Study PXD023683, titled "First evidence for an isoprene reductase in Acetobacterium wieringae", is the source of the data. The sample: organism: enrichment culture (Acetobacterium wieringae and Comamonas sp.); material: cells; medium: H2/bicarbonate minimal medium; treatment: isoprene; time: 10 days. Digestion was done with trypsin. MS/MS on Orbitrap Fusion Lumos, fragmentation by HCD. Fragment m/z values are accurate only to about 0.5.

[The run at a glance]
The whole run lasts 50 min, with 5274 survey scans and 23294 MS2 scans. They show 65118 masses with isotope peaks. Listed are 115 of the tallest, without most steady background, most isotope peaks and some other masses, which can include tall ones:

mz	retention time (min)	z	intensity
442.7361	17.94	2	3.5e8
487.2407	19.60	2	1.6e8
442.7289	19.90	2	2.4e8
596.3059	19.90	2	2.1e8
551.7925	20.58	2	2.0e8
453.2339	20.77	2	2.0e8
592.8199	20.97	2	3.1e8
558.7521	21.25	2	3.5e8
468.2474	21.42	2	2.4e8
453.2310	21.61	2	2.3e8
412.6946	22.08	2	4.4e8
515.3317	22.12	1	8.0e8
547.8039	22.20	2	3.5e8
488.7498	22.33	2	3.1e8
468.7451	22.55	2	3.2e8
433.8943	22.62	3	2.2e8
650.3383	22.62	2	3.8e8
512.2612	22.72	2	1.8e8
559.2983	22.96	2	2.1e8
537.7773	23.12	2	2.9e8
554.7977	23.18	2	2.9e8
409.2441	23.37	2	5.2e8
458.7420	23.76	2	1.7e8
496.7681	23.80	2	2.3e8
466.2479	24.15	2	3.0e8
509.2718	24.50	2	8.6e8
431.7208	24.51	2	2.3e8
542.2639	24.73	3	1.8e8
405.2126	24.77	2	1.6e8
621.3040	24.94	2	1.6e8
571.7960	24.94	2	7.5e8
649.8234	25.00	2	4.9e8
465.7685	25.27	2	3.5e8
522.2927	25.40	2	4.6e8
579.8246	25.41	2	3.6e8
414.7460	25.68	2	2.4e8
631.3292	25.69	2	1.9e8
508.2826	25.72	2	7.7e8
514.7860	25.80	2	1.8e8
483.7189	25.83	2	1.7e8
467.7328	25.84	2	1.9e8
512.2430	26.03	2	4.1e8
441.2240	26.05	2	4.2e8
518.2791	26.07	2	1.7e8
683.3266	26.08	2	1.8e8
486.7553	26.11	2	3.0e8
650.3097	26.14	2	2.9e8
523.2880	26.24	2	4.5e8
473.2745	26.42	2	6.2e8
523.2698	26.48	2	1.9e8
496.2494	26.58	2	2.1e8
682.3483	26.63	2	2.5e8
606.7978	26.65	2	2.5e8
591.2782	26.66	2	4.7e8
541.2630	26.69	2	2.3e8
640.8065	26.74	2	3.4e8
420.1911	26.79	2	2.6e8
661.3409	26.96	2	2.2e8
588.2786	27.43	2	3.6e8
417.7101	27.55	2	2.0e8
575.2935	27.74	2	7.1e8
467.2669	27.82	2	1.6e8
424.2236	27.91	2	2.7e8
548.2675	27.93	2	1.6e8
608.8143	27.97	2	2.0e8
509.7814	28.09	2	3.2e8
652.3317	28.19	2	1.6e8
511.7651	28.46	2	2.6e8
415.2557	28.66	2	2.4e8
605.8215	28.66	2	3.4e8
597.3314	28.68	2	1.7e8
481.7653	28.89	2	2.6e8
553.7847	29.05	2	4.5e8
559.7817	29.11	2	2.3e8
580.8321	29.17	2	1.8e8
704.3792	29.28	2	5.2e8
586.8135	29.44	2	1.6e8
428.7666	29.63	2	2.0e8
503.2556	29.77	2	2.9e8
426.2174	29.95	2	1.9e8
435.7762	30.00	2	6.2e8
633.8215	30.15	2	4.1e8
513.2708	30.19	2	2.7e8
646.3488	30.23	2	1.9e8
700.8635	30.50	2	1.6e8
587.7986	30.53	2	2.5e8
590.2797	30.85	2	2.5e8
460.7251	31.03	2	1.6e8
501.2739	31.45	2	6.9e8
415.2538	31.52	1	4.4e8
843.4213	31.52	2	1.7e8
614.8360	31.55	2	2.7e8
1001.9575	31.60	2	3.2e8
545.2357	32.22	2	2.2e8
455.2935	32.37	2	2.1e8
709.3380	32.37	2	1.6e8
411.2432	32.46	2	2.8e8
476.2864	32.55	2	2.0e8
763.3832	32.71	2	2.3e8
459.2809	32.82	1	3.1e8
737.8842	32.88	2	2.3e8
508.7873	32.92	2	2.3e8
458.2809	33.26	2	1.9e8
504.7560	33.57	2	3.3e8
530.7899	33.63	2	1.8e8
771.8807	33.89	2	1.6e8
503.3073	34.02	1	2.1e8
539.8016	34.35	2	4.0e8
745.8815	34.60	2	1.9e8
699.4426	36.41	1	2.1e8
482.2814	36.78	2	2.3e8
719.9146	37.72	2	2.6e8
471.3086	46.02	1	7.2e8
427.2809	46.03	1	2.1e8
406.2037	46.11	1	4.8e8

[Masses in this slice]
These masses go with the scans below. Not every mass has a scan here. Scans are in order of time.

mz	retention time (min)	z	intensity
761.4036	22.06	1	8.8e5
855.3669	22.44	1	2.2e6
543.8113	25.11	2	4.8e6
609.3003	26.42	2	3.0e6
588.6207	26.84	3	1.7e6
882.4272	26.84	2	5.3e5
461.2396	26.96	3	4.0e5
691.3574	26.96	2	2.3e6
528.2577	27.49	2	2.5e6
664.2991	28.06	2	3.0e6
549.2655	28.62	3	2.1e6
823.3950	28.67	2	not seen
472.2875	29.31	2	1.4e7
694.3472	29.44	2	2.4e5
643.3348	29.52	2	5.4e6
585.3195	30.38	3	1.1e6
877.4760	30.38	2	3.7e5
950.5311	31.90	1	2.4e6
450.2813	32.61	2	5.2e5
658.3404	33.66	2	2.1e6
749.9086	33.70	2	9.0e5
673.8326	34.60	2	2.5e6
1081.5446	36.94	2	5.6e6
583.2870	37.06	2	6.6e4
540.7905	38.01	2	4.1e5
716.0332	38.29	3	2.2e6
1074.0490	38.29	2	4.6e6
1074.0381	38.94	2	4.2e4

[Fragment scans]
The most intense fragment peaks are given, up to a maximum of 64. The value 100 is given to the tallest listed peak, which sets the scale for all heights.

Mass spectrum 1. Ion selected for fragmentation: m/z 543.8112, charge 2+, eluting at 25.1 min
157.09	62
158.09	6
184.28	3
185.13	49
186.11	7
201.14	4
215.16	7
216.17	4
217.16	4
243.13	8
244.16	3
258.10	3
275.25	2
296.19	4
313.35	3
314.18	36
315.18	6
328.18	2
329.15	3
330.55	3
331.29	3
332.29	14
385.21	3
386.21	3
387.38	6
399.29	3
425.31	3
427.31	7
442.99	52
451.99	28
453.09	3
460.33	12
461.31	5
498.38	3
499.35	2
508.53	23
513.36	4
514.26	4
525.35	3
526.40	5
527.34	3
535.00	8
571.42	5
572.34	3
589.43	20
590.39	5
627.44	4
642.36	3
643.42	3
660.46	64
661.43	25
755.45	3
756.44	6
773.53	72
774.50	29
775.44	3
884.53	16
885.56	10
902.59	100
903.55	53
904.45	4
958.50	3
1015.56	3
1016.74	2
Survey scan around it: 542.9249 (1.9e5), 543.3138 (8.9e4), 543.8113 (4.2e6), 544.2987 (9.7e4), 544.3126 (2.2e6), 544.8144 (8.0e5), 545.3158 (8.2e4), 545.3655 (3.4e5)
Likeliest peptide: ALELAEQGKK - secure, 99%
Fragment matches: 275.25 [y2] | 332.29 [y3] | 460.33 [y4] | 589.43 [y5] | 660.46 [y6] | 773.53 [y7] | 902.59 [y8] | 451.99 [y8++] | 1015.56 [y9] | 508.53 [y9++] | 185.13 [b2] | 314.18 [b3] | 427.31 [b4] | 498.38 [b5] | 627.44 [b6] | 571.42 [y5-H2O] | 642.36 [y6-H2O] | 643.42 [y6-NH3] | 756.44 [y7-NH3] | 884.53 [y8-H2O] | 442.99 [y8-H2O++] | 296.19 [b3-H2O] | 157.09 [a2] | 399.29 [a4] | 535.00 [prec-H2O++] | 461.31 [y4 isotope] | 590.39 [y5 isotope] | 661.43 [y6 isotope] | 774.50 [y7 isotope] | 903.55 [y8 isotope]

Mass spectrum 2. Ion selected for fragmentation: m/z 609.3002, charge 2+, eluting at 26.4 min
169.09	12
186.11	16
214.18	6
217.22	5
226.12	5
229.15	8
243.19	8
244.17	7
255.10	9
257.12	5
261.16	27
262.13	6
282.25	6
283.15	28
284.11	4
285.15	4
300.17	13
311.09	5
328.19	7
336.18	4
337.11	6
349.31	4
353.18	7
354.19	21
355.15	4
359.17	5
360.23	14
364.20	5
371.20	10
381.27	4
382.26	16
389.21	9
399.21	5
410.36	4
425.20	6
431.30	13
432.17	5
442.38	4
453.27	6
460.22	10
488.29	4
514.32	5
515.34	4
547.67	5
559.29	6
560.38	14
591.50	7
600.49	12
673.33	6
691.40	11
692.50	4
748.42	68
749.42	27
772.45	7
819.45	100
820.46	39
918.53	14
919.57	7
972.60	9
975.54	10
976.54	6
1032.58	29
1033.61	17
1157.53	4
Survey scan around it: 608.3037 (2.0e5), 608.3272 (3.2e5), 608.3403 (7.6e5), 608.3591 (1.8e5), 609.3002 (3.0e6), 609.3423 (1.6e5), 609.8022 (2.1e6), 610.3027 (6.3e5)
Likeliest peptide: ANGGVAGMEAVNK - secure, 99%
Fragment matches: 261.16 [y2] | 360.23 [y3] | 431.30 [y4] | 560.38 [y5] | 691.40 [y6] | 748.42 [y7] | 819.45 [y8] | 410.36 [y8++] | 918.53 [y9] | 975.54 [y10] | 488.29 [y10++] | 1032.58 [y11] | 186.11 [b2] | 300.17 [b4] | 399.21 [b5] | 673.33 [y6-H2O] | 169.09 [b2-NH3] | 226.12 [b3-NH3] | 282.25 [b4-H2O] | 283.15 [b4-NH3] | 381.27 [b5-H2O] | 382.26 [b5-NH3] | 453.27 [b6-NH3] | 371.20 [a5] | 442.38 [a6] | 600.49 [prec-H2O++] | 432.17 [y4 isotope] | 692.50 [y6 isotope] | 749.42 [y7 isotope] | 820.46 [y8 isotope] | 919.57 [y9 isotope] | 976.54 [y10 isotope] | 1033.61 [y11 isotope]

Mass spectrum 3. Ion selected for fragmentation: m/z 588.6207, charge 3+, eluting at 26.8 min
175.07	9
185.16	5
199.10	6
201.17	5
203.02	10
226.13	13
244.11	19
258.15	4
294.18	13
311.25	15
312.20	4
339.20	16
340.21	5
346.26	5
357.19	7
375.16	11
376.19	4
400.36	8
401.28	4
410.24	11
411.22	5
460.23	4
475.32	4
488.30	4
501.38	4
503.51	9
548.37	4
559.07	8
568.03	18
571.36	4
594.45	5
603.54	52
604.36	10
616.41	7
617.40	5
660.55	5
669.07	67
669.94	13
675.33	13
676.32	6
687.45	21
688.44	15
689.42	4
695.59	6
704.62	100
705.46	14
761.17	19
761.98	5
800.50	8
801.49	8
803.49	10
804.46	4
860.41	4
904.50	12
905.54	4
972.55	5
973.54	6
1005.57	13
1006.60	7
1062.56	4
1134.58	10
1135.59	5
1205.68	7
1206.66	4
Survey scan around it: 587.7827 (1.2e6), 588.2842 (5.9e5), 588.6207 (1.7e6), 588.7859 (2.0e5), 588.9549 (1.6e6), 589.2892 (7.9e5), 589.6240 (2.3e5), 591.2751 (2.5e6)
Likeliest peptide: ENIAMAETTKAEEAQK - secure, 99%
Fragment matches: 346.26 [y3] | 475.32 [y4] | 604.36 [y5] | 675.33 [y6] | 803.49 [y7] | 904.50 [y8] | 1005.57 [y9] | 503.51 [y9++] | 1134.58 [y10] | 568.03 [y10++] | 1205.68 [y11] | 603.54 [y11++] | 669.07 [y12++] | 704.62 [y13++] | 761.17 [y14++] | 244.11 [b2] | 357.19 [b3] | 860.41 [b8] | 258.15 [y2-NH3] | 226.13 [b2-H2O] | 339.20 [b3-H2O] | 410.24 [b4-H2O] | 676.32 [y6 isotope] | 804.46 [y7 isotope] | 905.54 [y8 isotope] | 1006.60 [y9 isotope] | 1135.59 [y10 isotope] | 1206.66 [y11 isotope]

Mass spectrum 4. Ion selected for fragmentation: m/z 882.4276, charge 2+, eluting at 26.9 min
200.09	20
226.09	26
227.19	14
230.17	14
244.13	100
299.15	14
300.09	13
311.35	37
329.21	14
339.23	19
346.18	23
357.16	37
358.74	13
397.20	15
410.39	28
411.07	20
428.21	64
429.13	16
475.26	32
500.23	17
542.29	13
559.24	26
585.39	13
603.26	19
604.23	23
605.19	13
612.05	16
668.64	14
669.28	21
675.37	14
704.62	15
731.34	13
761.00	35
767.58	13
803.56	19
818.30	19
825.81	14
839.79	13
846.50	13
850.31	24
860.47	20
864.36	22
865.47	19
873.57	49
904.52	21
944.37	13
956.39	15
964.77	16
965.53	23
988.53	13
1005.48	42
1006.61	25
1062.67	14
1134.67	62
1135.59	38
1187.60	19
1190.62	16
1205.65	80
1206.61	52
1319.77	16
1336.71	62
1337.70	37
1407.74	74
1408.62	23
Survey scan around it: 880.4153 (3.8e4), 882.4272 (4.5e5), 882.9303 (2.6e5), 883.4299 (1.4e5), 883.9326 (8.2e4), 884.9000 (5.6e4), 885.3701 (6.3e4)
The same neutral mass as scan 3, in a different charge state and at about the same time. Recurring here: that scan's y7, y8, y9, y10, y11, y11++, y13++ and y14++.
Likeliest peptide: ENIAMAETTKAEEAQK - secure, 99%
Fragment matches: 346.18 [y3] | 475.26 [y4] | 604.23 [y5] | 675.37 [y6] | 803.56 [y7] | 904.52 [y8] | 1005.48 [y9] | 1134.67 [y10] | 1205.65 [y11] | 603.26 [y11++] | 1336.71 [y12] | 1407.74 [y13] | 704.62 [y13++] | 761.00 [y14++] | 244.13 [b2] | 357.16 [b3] | 428.21 [b4] | 559.24 [b5] | 860.47 [b8] | 988.53 [y9-NH3] | 1187.60 [y11-H2O] | 226.09 [b2-H2O] | 339.23 [b3-H2O] | 542.29 [b5-NH3] | 944.37 [b9-NH3] | 731.34 [a7] | 329.21 [a3 or y3-NH3] | 873.57 [prec-H2O++] | 429.13 [b4 isotope] | 1006.61 [y9 isotope] | 1135.59 [y10 isotope] | 1206.61 [y11 isotope] | 1337.70 [y12 isotope] | 1408.62 [y13 isotope]

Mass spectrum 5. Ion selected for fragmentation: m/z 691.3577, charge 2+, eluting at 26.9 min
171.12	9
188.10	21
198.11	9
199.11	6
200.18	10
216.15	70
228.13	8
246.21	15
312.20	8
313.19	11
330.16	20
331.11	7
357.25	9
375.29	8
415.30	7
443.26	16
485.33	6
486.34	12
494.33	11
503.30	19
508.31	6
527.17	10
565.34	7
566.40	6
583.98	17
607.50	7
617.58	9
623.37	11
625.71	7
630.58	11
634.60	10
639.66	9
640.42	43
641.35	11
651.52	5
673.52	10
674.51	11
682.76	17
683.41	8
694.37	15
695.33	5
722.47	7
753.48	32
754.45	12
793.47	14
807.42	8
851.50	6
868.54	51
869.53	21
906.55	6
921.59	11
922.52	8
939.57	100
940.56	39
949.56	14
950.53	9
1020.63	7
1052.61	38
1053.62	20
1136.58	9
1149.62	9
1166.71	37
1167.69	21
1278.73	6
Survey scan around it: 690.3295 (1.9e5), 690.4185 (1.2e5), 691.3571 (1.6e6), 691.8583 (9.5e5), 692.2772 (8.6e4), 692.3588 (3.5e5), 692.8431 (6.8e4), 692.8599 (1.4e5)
Likeliest peptide: NTNLADIHQEVK - secure, 99%
Fragment matches: 246.21 [y2] | 375.29 [y3] | 503.30 [y4] | 640.42 [y5] | 753.48 [y6] | 868.54 [y7] | 939.57 [y8] | 1052.61 [y9] | 1166.71 [y10] | 583.98 [y10++] | 634.60 [y11++] | 216.15 [b2] | 330.16 [b3] | 443.26 [b4] | 1136.58 [b10] | 228.13 [y2-H2O] | 357.25 [y3-H2O] | 485.33 [y4-H2O] | 623.37 [y5-NH3] | 921.59 [y8-H2O] | 1149.62 [y10-NH3] | 198.11 [b2-H2O] | 312.20 [b3-H2O] | 313.19 [b3-NH3] | 188.10 [a2] | 415.30 [a4] | 486.34 [a5 or y4-NH3] | 641.35 [y5 isotope] | 754.45 [y6 isotope] | 869.53 [y7 isotope] | 940.56 [y8 isotope] | 1053.62 [y9 isotope] | 1167.69 [y10 isotope]

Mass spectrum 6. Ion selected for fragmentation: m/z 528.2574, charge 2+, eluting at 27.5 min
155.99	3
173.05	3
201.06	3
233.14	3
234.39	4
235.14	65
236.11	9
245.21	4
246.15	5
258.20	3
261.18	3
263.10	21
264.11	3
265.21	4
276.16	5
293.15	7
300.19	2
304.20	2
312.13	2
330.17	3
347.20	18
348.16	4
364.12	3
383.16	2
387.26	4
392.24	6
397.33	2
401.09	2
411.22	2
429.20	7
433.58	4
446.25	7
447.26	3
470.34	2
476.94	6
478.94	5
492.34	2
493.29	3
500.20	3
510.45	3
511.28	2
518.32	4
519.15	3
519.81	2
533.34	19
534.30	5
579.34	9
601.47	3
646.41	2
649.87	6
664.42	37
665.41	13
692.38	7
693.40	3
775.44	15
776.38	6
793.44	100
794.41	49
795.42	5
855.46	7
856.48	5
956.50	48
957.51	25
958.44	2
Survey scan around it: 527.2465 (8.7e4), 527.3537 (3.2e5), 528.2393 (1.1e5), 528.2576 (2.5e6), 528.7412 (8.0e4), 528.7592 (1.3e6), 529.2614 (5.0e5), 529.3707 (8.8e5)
Likeliest peptide: VYEMSVAEK - secure, 99%
Fragment matches: 276.16 [y2] | 347.20 [y3] | 446.25 [y4] | 533.34 [y5] | 664.42 [y6] | 793.44 [y7] | 956.50 [y8] | 263.10 [b2] | 392.24 [b3] | 330.17 [y3-NH3] | 646.41 [y6-H2O] | 775.44 [y7-H2O] | 245.21 [b2-H2O] | 235.14 [a2] | 534.30 [y5 isotope] | 665.41 [y6 isotope] | 794.41 [y7 isotope] | 957.51 [y8 isotope]

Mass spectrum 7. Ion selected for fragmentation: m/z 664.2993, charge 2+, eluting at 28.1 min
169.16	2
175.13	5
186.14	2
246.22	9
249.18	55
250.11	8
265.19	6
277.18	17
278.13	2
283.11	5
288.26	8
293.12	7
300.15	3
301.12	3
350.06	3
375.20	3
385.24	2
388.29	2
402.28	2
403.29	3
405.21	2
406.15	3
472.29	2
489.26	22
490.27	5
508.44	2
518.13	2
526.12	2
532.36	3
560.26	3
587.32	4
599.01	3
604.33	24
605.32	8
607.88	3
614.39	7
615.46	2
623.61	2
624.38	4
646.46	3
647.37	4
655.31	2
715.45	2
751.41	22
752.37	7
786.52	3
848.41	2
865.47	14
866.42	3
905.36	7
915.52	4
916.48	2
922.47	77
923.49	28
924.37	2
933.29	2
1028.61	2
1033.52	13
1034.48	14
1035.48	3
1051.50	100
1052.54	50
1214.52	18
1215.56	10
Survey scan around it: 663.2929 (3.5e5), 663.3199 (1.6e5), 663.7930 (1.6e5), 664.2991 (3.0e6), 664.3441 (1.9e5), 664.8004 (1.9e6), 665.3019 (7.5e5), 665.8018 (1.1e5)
Likeliest peptide: LYEGNFDNEAR - secure, 99%
Fragment matches: 175.13 [y1] | 246.22 [y2] | 375.20 [y3] | 489.26 [y4] | 604.33 [y5] | 751.41 [y6] | 865.47 [y7] | 922.47 [y8] | 1051.50 [y9] | 1214.52 [y10] | 607.88 [y10++] | 277.18 [b2] | 406.15 [b3] | 472.29 [y4-NH3] | 587.32 [y5-NH3] | 848.41 [y7-NH3] | 905.36 [y8-NH3] | 1033.52 [y9-H2O] | 1034.48 [y9-NH3] | 388.29 [b3-H2O] | 560.26 [b5-NH3] | 249.18 [a2] | 490.27 [y4 isotope] | 605.32 [y5 isotope] | 752.37 [y6 isotope] | 866.42 [y7 isotope] | 923.49 [y8 isotope] | 1035.48 [y9-NH3 isotope] | 1052.54 [y9 isotope] | 1215.56 [y10 isotope]

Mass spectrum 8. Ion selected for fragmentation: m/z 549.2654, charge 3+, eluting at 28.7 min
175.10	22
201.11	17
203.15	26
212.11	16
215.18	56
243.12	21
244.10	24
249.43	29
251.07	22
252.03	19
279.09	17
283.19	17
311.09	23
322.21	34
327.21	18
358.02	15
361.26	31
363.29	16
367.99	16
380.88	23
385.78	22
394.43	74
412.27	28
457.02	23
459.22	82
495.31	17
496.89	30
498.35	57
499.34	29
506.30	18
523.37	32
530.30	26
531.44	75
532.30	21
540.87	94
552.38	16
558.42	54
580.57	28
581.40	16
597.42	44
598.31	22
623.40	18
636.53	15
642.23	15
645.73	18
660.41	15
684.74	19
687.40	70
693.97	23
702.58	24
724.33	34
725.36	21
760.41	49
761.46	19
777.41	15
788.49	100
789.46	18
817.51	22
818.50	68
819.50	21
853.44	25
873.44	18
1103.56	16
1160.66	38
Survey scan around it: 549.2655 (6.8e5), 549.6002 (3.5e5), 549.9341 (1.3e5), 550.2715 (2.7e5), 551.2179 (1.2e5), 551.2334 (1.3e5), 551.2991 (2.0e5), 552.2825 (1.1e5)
Likeliest peptide: LENEGDDLYVHSVR - secure, 99%
Fragment matches: 175.10 [y1] | 361.26 [y3] | 498.35 [y4] | 597.42 [y5] | 760.41 [y6] | 380.88 [y6++] | 873.44 [y7] | 1103.56 [y9] | 552.38 [y9++] | 1160.66 [y10] | 702.58 [y12++] | 243.12 [b2] | 636.53 [y11-H2O++] | 215.18 [a2] | 598.31 [y5 isotope] | 761.46 [y6 isotope]

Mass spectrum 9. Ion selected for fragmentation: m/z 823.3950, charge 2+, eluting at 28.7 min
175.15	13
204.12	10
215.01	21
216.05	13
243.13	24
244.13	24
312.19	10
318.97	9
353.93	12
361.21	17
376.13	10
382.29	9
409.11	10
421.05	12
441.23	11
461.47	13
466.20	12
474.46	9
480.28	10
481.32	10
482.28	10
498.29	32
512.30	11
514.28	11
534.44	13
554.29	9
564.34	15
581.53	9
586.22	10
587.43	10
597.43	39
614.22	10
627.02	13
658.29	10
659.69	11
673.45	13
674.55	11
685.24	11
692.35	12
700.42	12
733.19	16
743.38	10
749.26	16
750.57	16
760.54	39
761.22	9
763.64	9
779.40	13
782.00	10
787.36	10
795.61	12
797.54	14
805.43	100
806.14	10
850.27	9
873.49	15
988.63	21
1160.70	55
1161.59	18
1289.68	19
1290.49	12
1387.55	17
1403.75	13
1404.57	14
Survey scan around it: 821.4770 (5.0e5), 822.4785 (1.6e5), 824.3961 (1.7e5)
The same neutral mass as scan 8, in a different charge state and at about the same time. The peaks in common include that scan's b2, y1, y3, y4, y5, y6, y7 and y10.
Likeliest peptide: LENEGDDLYVHSVR - secure, 99%
Fragment matches: 175.15 [y1] | 361.21 [y3] | 498.29 [y4] | 597.43 [y5] | 760.54 [y6] | 873.49 [y7] | 988.63 [y8] | 1160.70 [y10] | 1289.68 [y11] | 1403.75 [y12] | 243.13 [b2] | 658.29 [b6] | 480.28 [y4-H2O] | 481.32 [y4-NH3] | 743.38 [y6-NH3] | 215.01 [a2] | 1161.59 [y10 isotope] | 1290.49 [y11 isotope] | 1404.57 [y12 isotope]

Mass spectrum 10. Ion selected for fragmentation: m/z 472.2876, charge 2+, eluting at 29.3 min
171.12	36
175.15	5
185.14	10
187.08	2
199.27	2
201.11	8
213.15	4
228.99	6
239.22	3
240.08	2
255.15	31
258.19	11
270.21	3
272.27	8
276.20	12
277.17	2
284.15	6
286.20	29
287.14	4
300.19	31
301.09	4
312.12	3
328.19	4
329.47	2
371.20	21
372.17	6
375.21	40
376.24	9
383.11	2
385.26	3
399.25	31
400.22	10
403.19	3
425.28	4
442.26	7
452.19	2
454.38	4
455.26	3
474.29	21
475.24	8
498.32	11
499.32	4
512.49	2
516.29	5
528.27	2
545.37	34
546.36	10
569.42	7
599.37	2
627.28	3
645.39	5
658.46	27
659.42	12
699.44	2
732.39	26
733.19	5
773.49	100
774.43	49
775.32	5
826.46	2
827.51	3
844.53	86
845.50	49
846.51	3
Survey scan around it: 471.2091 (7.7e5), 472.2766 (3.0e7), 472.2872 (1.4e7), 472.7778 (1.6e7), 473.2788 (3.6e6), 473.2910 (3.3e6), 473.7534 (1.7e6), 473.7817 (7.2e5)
Likeliest peptide: VADLLRTR - secure, 98%
Fragment matches: 175.15 [y1] | 276.20 [y2] | 545.37 [y4] | 658.46 [y5] | 773.49 [y6] | 844.53 [y7] | 171.12 [b2] | 286.20 [b3] | 399.25 [b4] | 826.46 [y7-H2O] | 827.51 [y7-NH3] | 258.19 [a3 or y2-H2O] | 400.22 [b4 isotope] | 546.36 [y4 isotope] | 659.42 [y5 isotope] | 774.43 [y6 isotope] | 845.50 [y7 isotope]

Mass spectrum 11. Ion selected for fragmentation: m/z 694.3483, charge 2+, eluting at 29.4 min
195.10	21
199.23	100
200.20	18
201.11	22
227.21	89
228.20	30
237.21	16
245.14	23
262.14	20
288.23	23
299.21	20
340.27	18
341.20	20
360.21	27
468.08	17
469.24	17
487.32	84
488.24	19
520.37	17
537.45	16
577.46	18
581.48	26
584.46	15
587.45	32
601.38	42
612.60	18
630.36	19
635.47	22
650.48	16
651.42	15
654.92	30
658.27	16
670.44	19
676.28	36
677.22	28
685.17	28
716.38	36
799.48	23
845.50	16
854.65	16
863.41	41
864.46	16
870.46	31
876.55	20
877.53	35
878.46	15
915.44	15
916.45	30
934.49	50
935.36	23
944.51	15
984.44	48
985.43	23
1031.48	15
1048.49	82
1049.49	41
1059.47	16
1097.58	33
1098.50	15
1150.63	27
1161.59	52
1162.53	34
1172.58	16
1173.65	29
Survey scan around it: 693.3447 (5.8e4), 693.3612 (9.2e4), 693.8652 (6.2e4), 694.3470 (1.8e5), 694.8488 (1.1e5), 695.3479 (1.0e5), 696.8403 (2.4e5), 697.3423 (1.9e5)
Likeliest peptide: LLLNAM(+15.99)DNPQDK - secure, 99%
Fragment matches: 262.14 [y2] | 487.32 [y4] | 601.38 [y5] | 716.38 [y6] | 863.41 [y7] | 934.49 [y8] | 1048.49 [y9] | 1161.59 [y10] | 581.48 [y10++] | 227.21 [b2] | 340.27 [b3] | 245.14 [y2-NH3] | 916.45 [y8-H2O] | 1031.48 [y9-NH3] | 199.23 [a2] | 488.24 [y4 isotope] | 864.46 [y7 isotope] | 935.36 [y8 isotope] | 1049.49 [y9 isotope] | 1162.53 [y10 isotope]

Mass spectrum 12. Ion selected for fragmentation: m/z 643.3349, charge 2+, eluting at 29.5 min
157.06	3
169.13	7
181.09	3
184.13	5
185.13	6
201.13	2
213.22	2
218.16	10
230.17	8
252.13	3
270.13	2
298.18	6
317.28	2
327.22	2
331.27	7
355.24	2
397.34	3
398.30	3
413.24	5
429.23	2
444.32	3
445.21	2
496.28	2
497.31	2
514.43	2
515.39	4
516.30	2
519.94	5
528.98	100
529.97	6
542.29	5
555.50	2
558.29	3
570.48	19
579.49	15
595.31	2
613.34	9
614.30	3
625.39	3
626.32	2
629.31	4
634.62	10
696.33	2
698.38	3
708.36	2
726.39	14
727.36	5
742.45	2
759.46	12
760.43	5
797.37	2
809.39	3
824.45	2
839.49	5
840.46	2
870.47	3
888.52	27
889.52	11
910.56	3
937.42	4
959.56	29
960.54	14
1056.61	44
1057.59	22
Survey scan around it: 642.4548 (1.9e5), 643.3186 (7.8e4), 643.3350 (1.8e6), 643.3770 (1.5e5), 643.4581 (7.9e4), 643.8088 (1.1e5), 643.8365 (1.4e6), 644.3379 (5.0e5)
Likeliest peptide: GATPAEDEALIAK - secure, 99%
Fragment matches: 218.16 [y2] | 331.27 [y3] | 444.32 [y4] | 515.39 [y5] | 759.46 [y7] | 888.52 [y8] | 959.56 [y9] | 1056.61 [y10] | 528.98 [y10++] | 579.49 [y11++] | 230.17 [b3] | 327.22 [b4] | 398.30 [b5] | 201.13 [y2-NH3] | 742.45 [y7-NH3] | 870.47 [y8-H2O] | 570.48 [y11-H2O++] | 824.45 [b9-H2O] | 937.42 [b10-H2O] | 634.62 [prec-H2O++] | 516.30 [y5 isotope] | 760.43 [y7 isotope] | 889.52 [y8 isotope] | 960.54 [y9 isotope] | 1057.59 [y10 isotope]

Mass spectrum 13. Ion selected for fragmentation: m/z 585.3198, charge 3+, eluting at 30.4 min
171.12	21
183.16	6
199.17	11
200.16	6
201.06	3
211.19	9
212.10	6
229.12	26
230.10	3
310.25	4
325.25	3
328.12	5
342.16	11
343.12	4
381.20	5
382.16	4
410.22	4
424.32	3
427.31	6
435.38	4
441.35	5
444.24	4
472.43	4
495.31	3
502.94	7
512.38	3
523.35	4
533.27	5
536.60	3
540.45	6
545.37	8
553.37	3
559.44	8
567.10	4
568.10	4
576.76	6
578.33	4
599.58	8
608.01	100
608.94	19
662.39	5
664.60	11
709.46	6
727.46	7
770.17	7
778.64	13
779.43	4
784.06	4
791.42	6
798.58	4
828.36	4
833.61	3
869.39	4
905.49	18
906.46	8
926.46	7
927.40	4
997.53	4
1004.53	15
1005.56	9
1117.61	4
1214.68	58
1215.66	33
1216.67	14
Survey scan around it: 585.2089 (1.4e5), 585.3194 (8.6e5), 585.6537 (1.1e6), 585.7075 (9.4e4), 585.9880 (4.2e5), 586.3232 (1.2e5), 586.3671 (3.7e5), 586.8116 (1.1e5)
Likeliest peptide: VVNNIPLVNEETKER - secure, 99%
Fragment matches: 533.27 [y4] | 662.39 [y5] | 791.42 [y6] | 905.49 [y7] | 1004.53 [y8] | 502.94 [y8++] | 1117.61 [y9] | 559.44 [y9++] | 1214.68 [y10] | 608.01 [y10++] | 664.60 [y11++] | 778.64 [y13++] | 199.17 [b2] | 427.31 [b4] | 540.45 [b5] | 599.58 [y10-NH3++] | 410.22 [b4-NH3] | 523.35 [b5-NH3] | 171.12 [a2] | 512.38 [a5] | 906.46 [y7 isotope] | 1005.56 [y8 isotope] | 1215.66 [y10 isotope]

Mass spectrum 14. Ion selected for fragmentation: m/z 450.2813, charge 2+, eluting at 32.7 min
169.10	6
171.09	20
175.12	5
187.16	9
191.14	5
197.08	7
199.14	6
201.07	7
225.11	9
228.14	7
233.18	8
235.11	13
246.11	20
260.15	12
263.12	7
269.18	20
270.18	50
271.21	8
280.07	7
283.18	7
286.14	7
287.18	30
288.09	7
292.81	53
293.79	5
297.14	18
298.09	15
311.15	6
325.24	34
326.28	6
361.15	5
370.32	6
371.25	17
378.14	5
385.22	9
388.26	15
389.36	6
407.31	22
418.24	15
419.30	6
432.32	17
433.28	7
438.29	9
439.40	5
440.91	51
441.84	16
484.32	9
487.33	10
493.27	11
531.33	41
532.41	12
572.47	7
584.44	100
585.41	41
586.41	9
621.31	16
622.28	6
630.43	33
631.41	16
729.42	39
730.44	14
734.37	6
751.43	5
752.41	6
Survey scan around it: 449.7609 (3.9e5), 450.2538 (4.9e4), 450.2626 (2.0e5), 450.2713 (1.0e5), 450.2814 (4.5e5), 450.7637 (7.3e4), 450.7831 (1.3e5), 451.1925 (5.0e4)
Likeliest peptide: GIVVIGDVK - secure, 99%
Fragment matches: 246.11 [y2] | 361.15 [y3] | 418.24 [y4] | 531.33 [y5] | 630.43 [y6] | 729.42 [y7] | 171.09 [b2] | 270.18 [b3] | 228.14 [y2-H2O] | 532.41 [y5 isotope] | 631.41 [y6 isotope] | 730.44 [y7 isotope]

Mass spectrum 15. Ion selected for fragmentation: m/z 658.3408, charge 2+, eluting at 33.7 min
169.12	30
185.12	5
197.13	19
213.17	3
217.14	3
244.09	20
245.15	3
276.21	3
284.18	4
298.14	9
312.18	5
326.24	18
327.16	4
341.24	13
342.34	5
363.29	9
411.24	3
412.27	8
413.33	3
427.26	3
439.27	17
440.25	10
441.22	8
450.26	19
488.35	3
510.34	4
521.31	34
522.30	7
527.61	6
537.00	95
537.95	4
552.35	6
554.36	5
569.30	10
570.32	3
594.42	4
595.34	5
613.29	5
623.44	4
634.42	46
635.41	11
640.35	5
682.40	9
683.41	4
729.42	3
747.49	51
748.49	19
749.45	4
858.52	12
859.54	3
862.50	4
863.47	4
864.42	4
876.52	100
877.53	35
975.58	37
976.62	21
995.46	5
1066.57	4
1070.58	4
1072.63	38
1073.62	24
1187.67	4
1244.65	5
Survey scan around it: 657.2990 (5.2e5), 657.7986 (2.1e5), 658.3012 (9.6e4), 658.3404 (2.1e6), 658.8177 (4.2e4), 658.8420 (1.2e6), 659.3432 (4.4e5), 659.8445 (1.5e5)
Likeliest peptide: AGDPVELIASSEK - secure, 99%
Fragment matches: 276.21 [y2] | 363.29 [y3] | 450.26 [y4] | 521.31 [y5] | 634.42 [y6] | 747.49 [y7] | 876.52 [y8] | 975.58 [y9] | 488.35 [y9++] | 1072.63 [y10] | 537.00 [y10++] | 1187.67 [y11] | 594.42 [y11++] | 1244.65 [y12] | 244.09 [b3] | 341.24 [b4] | 440.25 [b5] | 569.30 [b6] | 682.40 [b7] | 729.42 [y7-H2O] | 858.52 [y8-H2O] | 412.27 [a5] | 522.30 [y5 isotope] | 570.32 [b6 isotope] | 635.41 [y6 isotope] | 683.41 [b7 isotope] | 748.49 [y7 isotope] | 877.53 [y8 isotope] | 976.62 [y9 isotope] | 1073.62 [y10 isotope]

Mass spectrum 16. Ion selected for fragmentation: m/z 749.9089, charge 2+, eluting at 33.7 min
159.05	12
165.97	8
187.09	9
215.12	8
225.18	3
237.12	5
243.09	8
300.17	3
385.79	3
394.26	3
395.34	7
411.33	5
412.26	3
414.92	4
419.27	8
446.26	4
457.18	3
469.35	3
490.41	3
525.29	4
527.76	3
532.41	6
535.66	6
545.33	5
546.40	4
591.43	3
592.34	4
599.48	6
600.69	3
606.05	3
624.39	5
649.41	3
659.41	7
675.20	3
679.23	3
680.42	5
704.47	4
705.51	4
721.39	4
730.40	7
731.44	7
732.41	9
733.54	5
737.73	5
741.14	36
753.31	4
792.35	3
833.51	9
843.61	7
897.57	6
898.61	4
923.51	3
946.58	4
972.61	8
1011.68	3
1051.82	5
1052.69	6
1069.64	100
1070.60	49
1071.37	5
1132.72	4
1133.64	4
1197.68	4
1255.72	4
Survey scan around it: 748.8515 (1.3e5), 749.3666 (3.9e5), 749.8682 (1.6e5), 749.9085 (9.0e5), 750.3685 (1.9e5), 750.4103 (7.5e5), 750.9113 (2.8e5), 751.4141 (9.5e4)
Likeliest peptide: none found

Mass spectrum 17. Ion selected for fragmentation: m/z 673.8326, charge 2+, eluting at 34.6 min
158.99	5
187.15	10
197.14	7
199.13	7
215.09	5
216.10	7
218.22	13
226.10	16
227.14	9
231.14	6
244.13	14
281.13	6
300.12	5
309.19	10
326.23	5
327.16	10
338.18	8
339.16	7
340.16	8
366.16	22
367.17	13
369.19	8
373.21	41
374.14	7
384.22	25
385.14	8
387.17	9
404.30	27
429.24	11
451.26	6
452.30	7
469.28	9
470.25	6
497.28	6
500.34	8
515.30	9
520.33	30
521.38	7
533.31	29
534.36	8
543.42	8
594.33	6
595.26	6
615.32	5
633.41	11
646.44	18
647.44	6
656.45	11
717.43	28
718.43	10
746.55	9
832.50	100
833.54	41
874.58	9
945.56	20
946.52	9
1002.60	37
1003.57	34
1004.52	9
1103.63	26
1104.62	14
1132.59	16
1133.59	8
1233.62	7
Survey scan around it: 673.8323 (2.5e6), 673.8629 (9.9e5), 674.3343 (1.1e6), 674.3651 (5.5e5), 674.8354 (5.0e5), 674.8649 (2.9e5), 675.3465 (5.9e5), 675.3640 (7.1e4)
Likeliest peptide: ENTGIDAIEWAK - secure, 99%
Fragment matches: 218.22 [y2] | 404.30 [y3] | 533.31 [y4] | 646.44 [y5] | 717.43 [y6] | 832.50 [y7] | 945.56 [y8] | 1002.60 [y9] | 1103.63 [y10] | 244.13 [b2] | 515.30 [b5] | 387.17 [y3-NH3] | 543.42 [y10-H2O++] | 226.10 [b2-H2O] | 327.16 [b3-H2O] | 384.22 [b4-H2O] | 497.28 [b5-H2O] | 216.10 [a2] | 534.36 [y4 isotope] | 647.44 [y5 isotope] | 718.43 [y6 isotope] | 833.54 [y7 isotope] | 946.52 [y8 isotope] | 1104.62 [y10 isotope]

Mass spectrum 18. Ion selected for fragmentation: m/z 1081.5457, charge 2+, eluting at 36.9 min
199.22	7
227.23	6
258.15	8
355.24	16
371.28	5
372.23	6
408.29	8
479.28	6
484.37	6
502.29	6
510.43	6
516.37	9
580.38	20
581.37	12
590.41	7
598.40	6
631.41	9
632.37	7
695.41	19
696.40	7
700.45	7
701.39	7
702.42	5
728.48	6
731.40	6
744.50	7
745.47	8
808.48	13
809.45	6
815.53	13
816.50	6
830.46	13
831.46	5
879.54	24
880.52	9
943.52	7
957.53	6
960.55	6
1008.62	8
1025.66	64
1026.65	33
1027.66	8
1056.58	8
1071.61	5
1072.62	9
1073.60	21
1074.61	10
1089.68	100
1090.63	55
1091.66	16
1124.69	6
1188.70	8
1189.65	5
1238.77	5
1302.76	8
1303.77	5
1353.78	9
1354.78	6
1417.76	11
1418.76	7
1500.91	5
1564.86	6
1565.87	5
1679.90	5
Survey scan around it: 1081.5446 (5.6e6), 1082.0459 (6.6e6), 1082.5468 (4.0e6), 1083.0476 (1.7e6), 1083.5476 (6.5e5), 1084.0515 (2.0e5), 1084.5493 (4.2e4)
Likeliest peptide: ILQENFDNVPIALDTANM(+15.99)K - uncertain, 50%; else LLQENFDNVPIALDTANM(+15.99)K - uncertain, 50%
The sequence fits with Ile and with Leu.
Fragment matches (first sequence): 408.29 [y3] | 479.28 [y4] | 695.41 [y6] | 808.48 [y7] | 879.54 [y8] | 1089.68 [y10] | 1188.70 [y11] | 1302.76 [y12] | 1417.76 [y13] | 227.23 [b2] | 355.24 [b3] | 484.37 [b4] | 598.40 [b5] | 745.47 [b6] | 1073.60 [b9] | 1354.78 [b12] | 1071.61 [y10-H2O] | 700.45 [y13-H2O++] | 728.48 [b6-NH3] | 957.53 [b8-NH3] | 1056.58 [b9-NH3] | 199.22 [a2] | 580.38 [y5 or b5-H2O] | 696.40 [y6 isotope] | 809.45 [y7 isotope] | 880.52 [y8 isotope] | 1074.61 [b9 isotope] | 1090.63 [y10 isotope] | 1189.65 [y11 isotope] | 1303.77 [y12 isotope] | 1418.76 [y13 isotope]

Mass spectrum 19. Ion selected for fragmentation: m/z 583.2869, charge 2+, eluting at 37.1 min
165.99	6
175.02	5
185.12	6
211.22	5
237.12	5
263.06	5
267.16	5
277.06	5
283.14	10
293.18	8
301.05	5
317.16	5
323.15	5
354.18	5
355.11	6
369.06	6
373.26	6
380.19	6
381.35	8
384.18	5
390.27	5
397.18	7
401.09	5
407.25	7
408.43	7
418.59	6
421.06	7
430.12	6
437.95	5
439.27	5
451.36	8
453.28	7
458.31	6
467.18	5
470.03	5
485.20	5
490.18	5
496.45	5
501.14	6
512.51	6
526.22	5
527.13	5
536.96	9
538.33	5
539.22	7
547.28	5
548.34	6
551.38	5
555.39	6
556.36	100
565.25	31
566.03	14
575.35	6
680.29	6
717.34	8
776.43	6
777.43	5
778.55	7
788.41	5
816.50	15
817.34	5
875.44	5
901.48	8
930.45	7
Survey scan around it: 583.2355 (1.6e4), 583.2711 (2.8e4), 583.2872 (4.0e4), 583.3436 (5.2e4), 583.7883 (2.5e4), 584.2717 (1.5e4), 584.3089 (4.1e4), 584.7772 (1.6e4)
Likeliest peptide: EM(+15.99)LQPYAAAR - uncertain, 50%; else WADIDFDKR - outside chance, 20%
The fragments do not clearly separate these candidates.
Fragment matches (first sequence): 175.02 [y1] | 317.16 [y3] | 551.38 [y5] | 776.43 [y7] | 277.06 [b2] | 390.27 [b3] | 501.14 [b4-NH3] | 490.18 [a4]

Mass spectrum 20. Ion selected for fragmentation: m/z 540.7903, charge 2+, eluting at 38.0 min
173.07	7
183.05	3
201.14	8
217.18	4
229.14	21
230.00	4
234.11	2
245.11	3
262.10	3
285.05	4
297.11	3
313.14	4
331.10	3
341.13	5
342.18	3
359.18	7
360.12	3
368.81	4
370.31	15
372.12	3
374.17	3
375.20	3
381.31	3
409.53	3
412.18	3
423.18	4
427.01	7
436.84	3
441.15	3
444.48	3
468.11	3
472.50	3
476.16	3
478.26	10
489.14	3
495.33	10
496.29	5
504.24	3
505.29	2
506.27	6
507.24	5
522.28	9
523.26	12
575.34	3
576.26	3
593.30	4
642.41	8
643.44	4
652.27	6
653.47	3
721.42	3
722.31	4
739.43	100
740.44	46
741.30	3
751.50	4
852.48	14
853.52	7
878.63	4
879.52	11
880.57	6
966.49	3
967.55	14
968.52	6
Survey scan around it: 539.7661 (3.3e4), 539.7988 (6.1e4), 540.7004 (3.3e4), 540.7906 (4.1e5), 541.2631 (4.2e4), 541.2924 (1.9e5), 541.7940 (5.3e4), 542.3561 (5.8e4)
Likeliest peptide: IDIPFNFSK - secure, 99%
Fragment matches: 234.11 [y2] | 381.31 [y3] | 495.33 [y4] | 642.41 [y5] | 739.43 [y6] | 370.31 [y6++] | 852.48 [y7] | 967.55 [y8] | 229.14 [b2] | 217.18 [y2-NH3] | 478.26 [y4-NH3] | 721.42 [y6-H2O] | 201.14 [a2] | 496.29 [y4 isotope] | 643.44 [y5 isotope] | 740.44 [y6 isotope] | 853.52 [y7 isotope] | 968.52 [y8 isotope]

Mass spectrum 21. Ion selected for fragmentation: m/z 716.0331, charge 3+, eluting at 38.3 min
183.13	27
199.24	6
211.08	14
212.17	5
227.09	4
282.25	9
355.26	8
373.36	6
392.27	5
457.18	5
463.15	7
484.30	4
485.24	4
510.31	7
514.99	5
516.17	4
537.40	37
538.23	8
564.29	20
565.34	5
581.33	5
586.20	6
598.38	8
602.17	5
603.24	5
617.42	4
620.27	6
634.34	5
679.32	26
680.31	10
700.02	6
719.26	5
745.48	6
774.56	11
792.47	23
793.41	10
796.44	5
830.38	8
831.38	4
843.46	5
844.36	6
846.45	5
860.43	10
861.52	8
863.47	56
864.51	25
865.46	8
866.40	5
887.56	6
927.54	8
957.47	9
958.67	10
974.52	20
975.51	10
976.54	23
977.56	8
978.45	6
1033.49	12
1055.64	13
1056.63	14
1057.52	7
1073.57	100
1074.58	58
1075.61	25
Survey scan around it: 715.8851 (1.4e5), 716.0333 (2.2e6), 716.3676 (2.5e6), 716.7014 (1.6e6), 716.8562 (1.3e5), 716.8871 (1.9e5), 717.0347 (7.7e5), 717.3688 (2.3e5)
Likeliest peptide: ILQENFDNVPIALDTANMK - uncertain, 50%; else LLQENFDNVPIALDTANMK - uncertain, 50%
The sequence fits with Ile and with Leu.
Fragment matches (first sequence): 392.27 [y3] | 564.29 [y5] | 679.32 [y6] | 792.47 [y7] | 863.47 [y8] | 976.54 [y9] | 227.09 [b2] | 355.26 [b3] | 484.30 [b4] | 598.38 [b5] | 745.48 [b6] | 860.43 [b7] | 974.52 [b8] | 846.45 [y8-NH3] | 581.33 [b5-NH3] | 843.46 [b7-NH3] | 957.47 [b8-NH3] | 199.24 [a2] | 537.40 [b9++ or y10++] | 1055.64 [b9-H2O or y10-H2O] | 1073.57 [y10 or b9] | 565.34 [y5 isotope] | 680.31 [y6 isotope] | 793.41 [y7 isotope] | 864.51 [y8 isotope] | 975.51 [b8 isotope] | 977.56 [y9 isotope]

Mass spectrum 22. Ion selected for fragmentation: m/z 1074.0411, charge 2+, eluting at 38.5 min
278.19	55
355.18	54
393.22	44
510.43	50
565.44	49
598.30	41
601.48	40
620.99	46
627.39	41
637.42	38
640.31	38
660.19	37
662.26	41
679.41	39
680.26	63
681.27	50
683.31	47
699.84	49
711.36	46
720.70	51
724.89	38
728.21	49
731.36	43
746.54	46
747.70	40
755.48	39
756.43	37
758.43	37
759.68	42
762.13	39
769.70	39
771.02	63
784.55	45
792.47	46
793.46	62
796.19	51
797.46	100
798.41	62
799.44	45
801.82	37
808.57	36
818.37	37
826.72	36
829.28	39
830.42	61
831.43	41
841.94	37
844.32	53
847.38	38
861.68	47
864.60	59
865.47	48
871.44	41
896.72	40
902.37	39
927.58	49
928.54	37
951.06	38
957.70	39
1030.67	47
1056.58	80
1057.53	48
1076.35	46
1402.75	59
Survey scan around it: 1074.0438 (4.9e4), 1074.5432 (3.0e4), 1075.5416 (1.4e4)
Likeliest peptide: ILQENFDNVPIALDTAN(+0.98)MK - uncertain, 50%; else LLQENFDNVPIALDTAN(+0.98)MK - uncertain, 50%
The sequence fits with Ile and with Leu.
Fragment matches (first sequence): 278.19 [y2] | 393.22 [y3] | 565.44 [y5] | 680.26 [y6] | 793.46 [y7] | 864.60 [y8] | 1402.75 [y13] | 355.18 [b3] | 598.30 [b5]

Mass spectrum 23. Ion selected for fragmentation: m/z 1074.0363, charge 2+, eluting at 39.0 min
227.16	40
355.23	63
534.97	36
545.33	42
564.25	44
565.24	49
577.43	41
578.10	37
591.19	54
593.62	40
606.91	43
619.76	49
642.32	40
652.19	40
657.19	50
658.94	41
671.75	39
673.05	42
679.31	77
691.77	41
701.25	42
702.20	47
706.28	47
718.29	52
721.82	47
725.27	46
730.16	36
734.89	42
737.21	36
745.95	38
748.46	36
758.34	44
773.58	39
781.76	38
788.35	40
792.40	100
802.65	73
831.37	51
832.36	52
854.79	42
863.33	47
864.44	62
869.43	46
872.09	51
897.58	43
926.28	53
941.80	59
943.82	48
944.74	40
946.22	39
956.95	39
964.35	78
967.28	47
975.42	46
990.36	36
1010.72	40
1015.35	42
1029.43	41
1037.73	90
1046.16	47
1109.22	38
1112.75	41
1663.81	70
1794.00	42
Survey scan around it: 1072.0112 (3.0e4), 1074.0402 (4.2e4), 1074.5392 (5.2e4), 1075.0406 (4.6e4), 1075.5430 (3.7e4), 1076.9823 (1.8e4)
Likeliest peptide: ILQENFDN(+0.98)VPIALDTANMK - outside chance, 35%; else LLQENFDN(+0.98)VPIALDTANMK - outside chance, 35%; else ILQEN(+0.98)FDNVPIALDTANMK - outside chance, 25%
Fragment matches (first sequence): 564.25 [y5] | 679.31 [y6] | 792.40 [y7] | 863.33 [y8] | 1663.81 [y15] | 832.36 [y15++] | 227.16 [b2] | 355.23 [b3] | 975.42 [b8]

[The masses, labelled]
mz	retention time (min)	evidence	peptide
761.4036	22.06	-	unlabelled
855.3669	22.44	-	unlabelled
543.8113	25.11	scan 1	ALELAEQGKK
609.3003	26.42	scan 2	ANGGVAGMEAVNK
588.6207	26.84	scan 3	ENIAMAETTKAEEAQK
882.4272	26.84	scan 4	ENIAMAETTKAEEAQK
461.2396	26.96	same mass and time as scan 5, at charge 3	NTNLADIHQEVK
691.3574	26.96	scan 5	NTNLADIHQEVK
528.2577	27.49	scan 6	VYEMSVAEK
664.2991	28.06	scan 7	LYEGNFDNEAR
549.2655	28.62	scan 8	LENEGDDLYVHSVR
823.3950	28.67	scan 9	LENEGDDLYVHSVR
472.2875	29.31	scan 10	VADLLRTR
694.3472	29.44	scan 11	LLLNAM(+15.99)DNPQDK
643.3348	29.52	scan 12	GATPAEDEALIAK
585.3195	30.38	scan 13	VVNNIPLVNEETKER
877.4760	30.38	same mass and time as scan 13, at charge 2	VVNNIPLVNEETKER
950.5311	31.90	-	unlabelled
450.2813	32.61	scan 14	GIVVIGDVK
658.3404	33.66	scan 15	AGDPVELIASSEK
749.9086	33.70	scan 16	unlabelled
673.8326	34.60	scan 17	ENTGIDAIEWAK
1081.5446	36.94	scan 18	ILQENFDNVPIALDTANM(+15.99)K (I or L uncertain)
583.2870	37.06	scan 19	EM(+15.99)LQPYAAAR (only a guess)
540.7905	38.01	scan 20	IDIPFNFSK
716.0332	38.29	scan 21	ILQENFDNVPIALDTANMK (I or L uncertain)
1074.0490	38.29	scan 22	ILQENFDNVPIALDTAN(+0.98)MK (I or L uncertain)
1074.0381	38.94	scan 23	ILQENFDN(+0.98)VPIALDTANMK (site uncertain)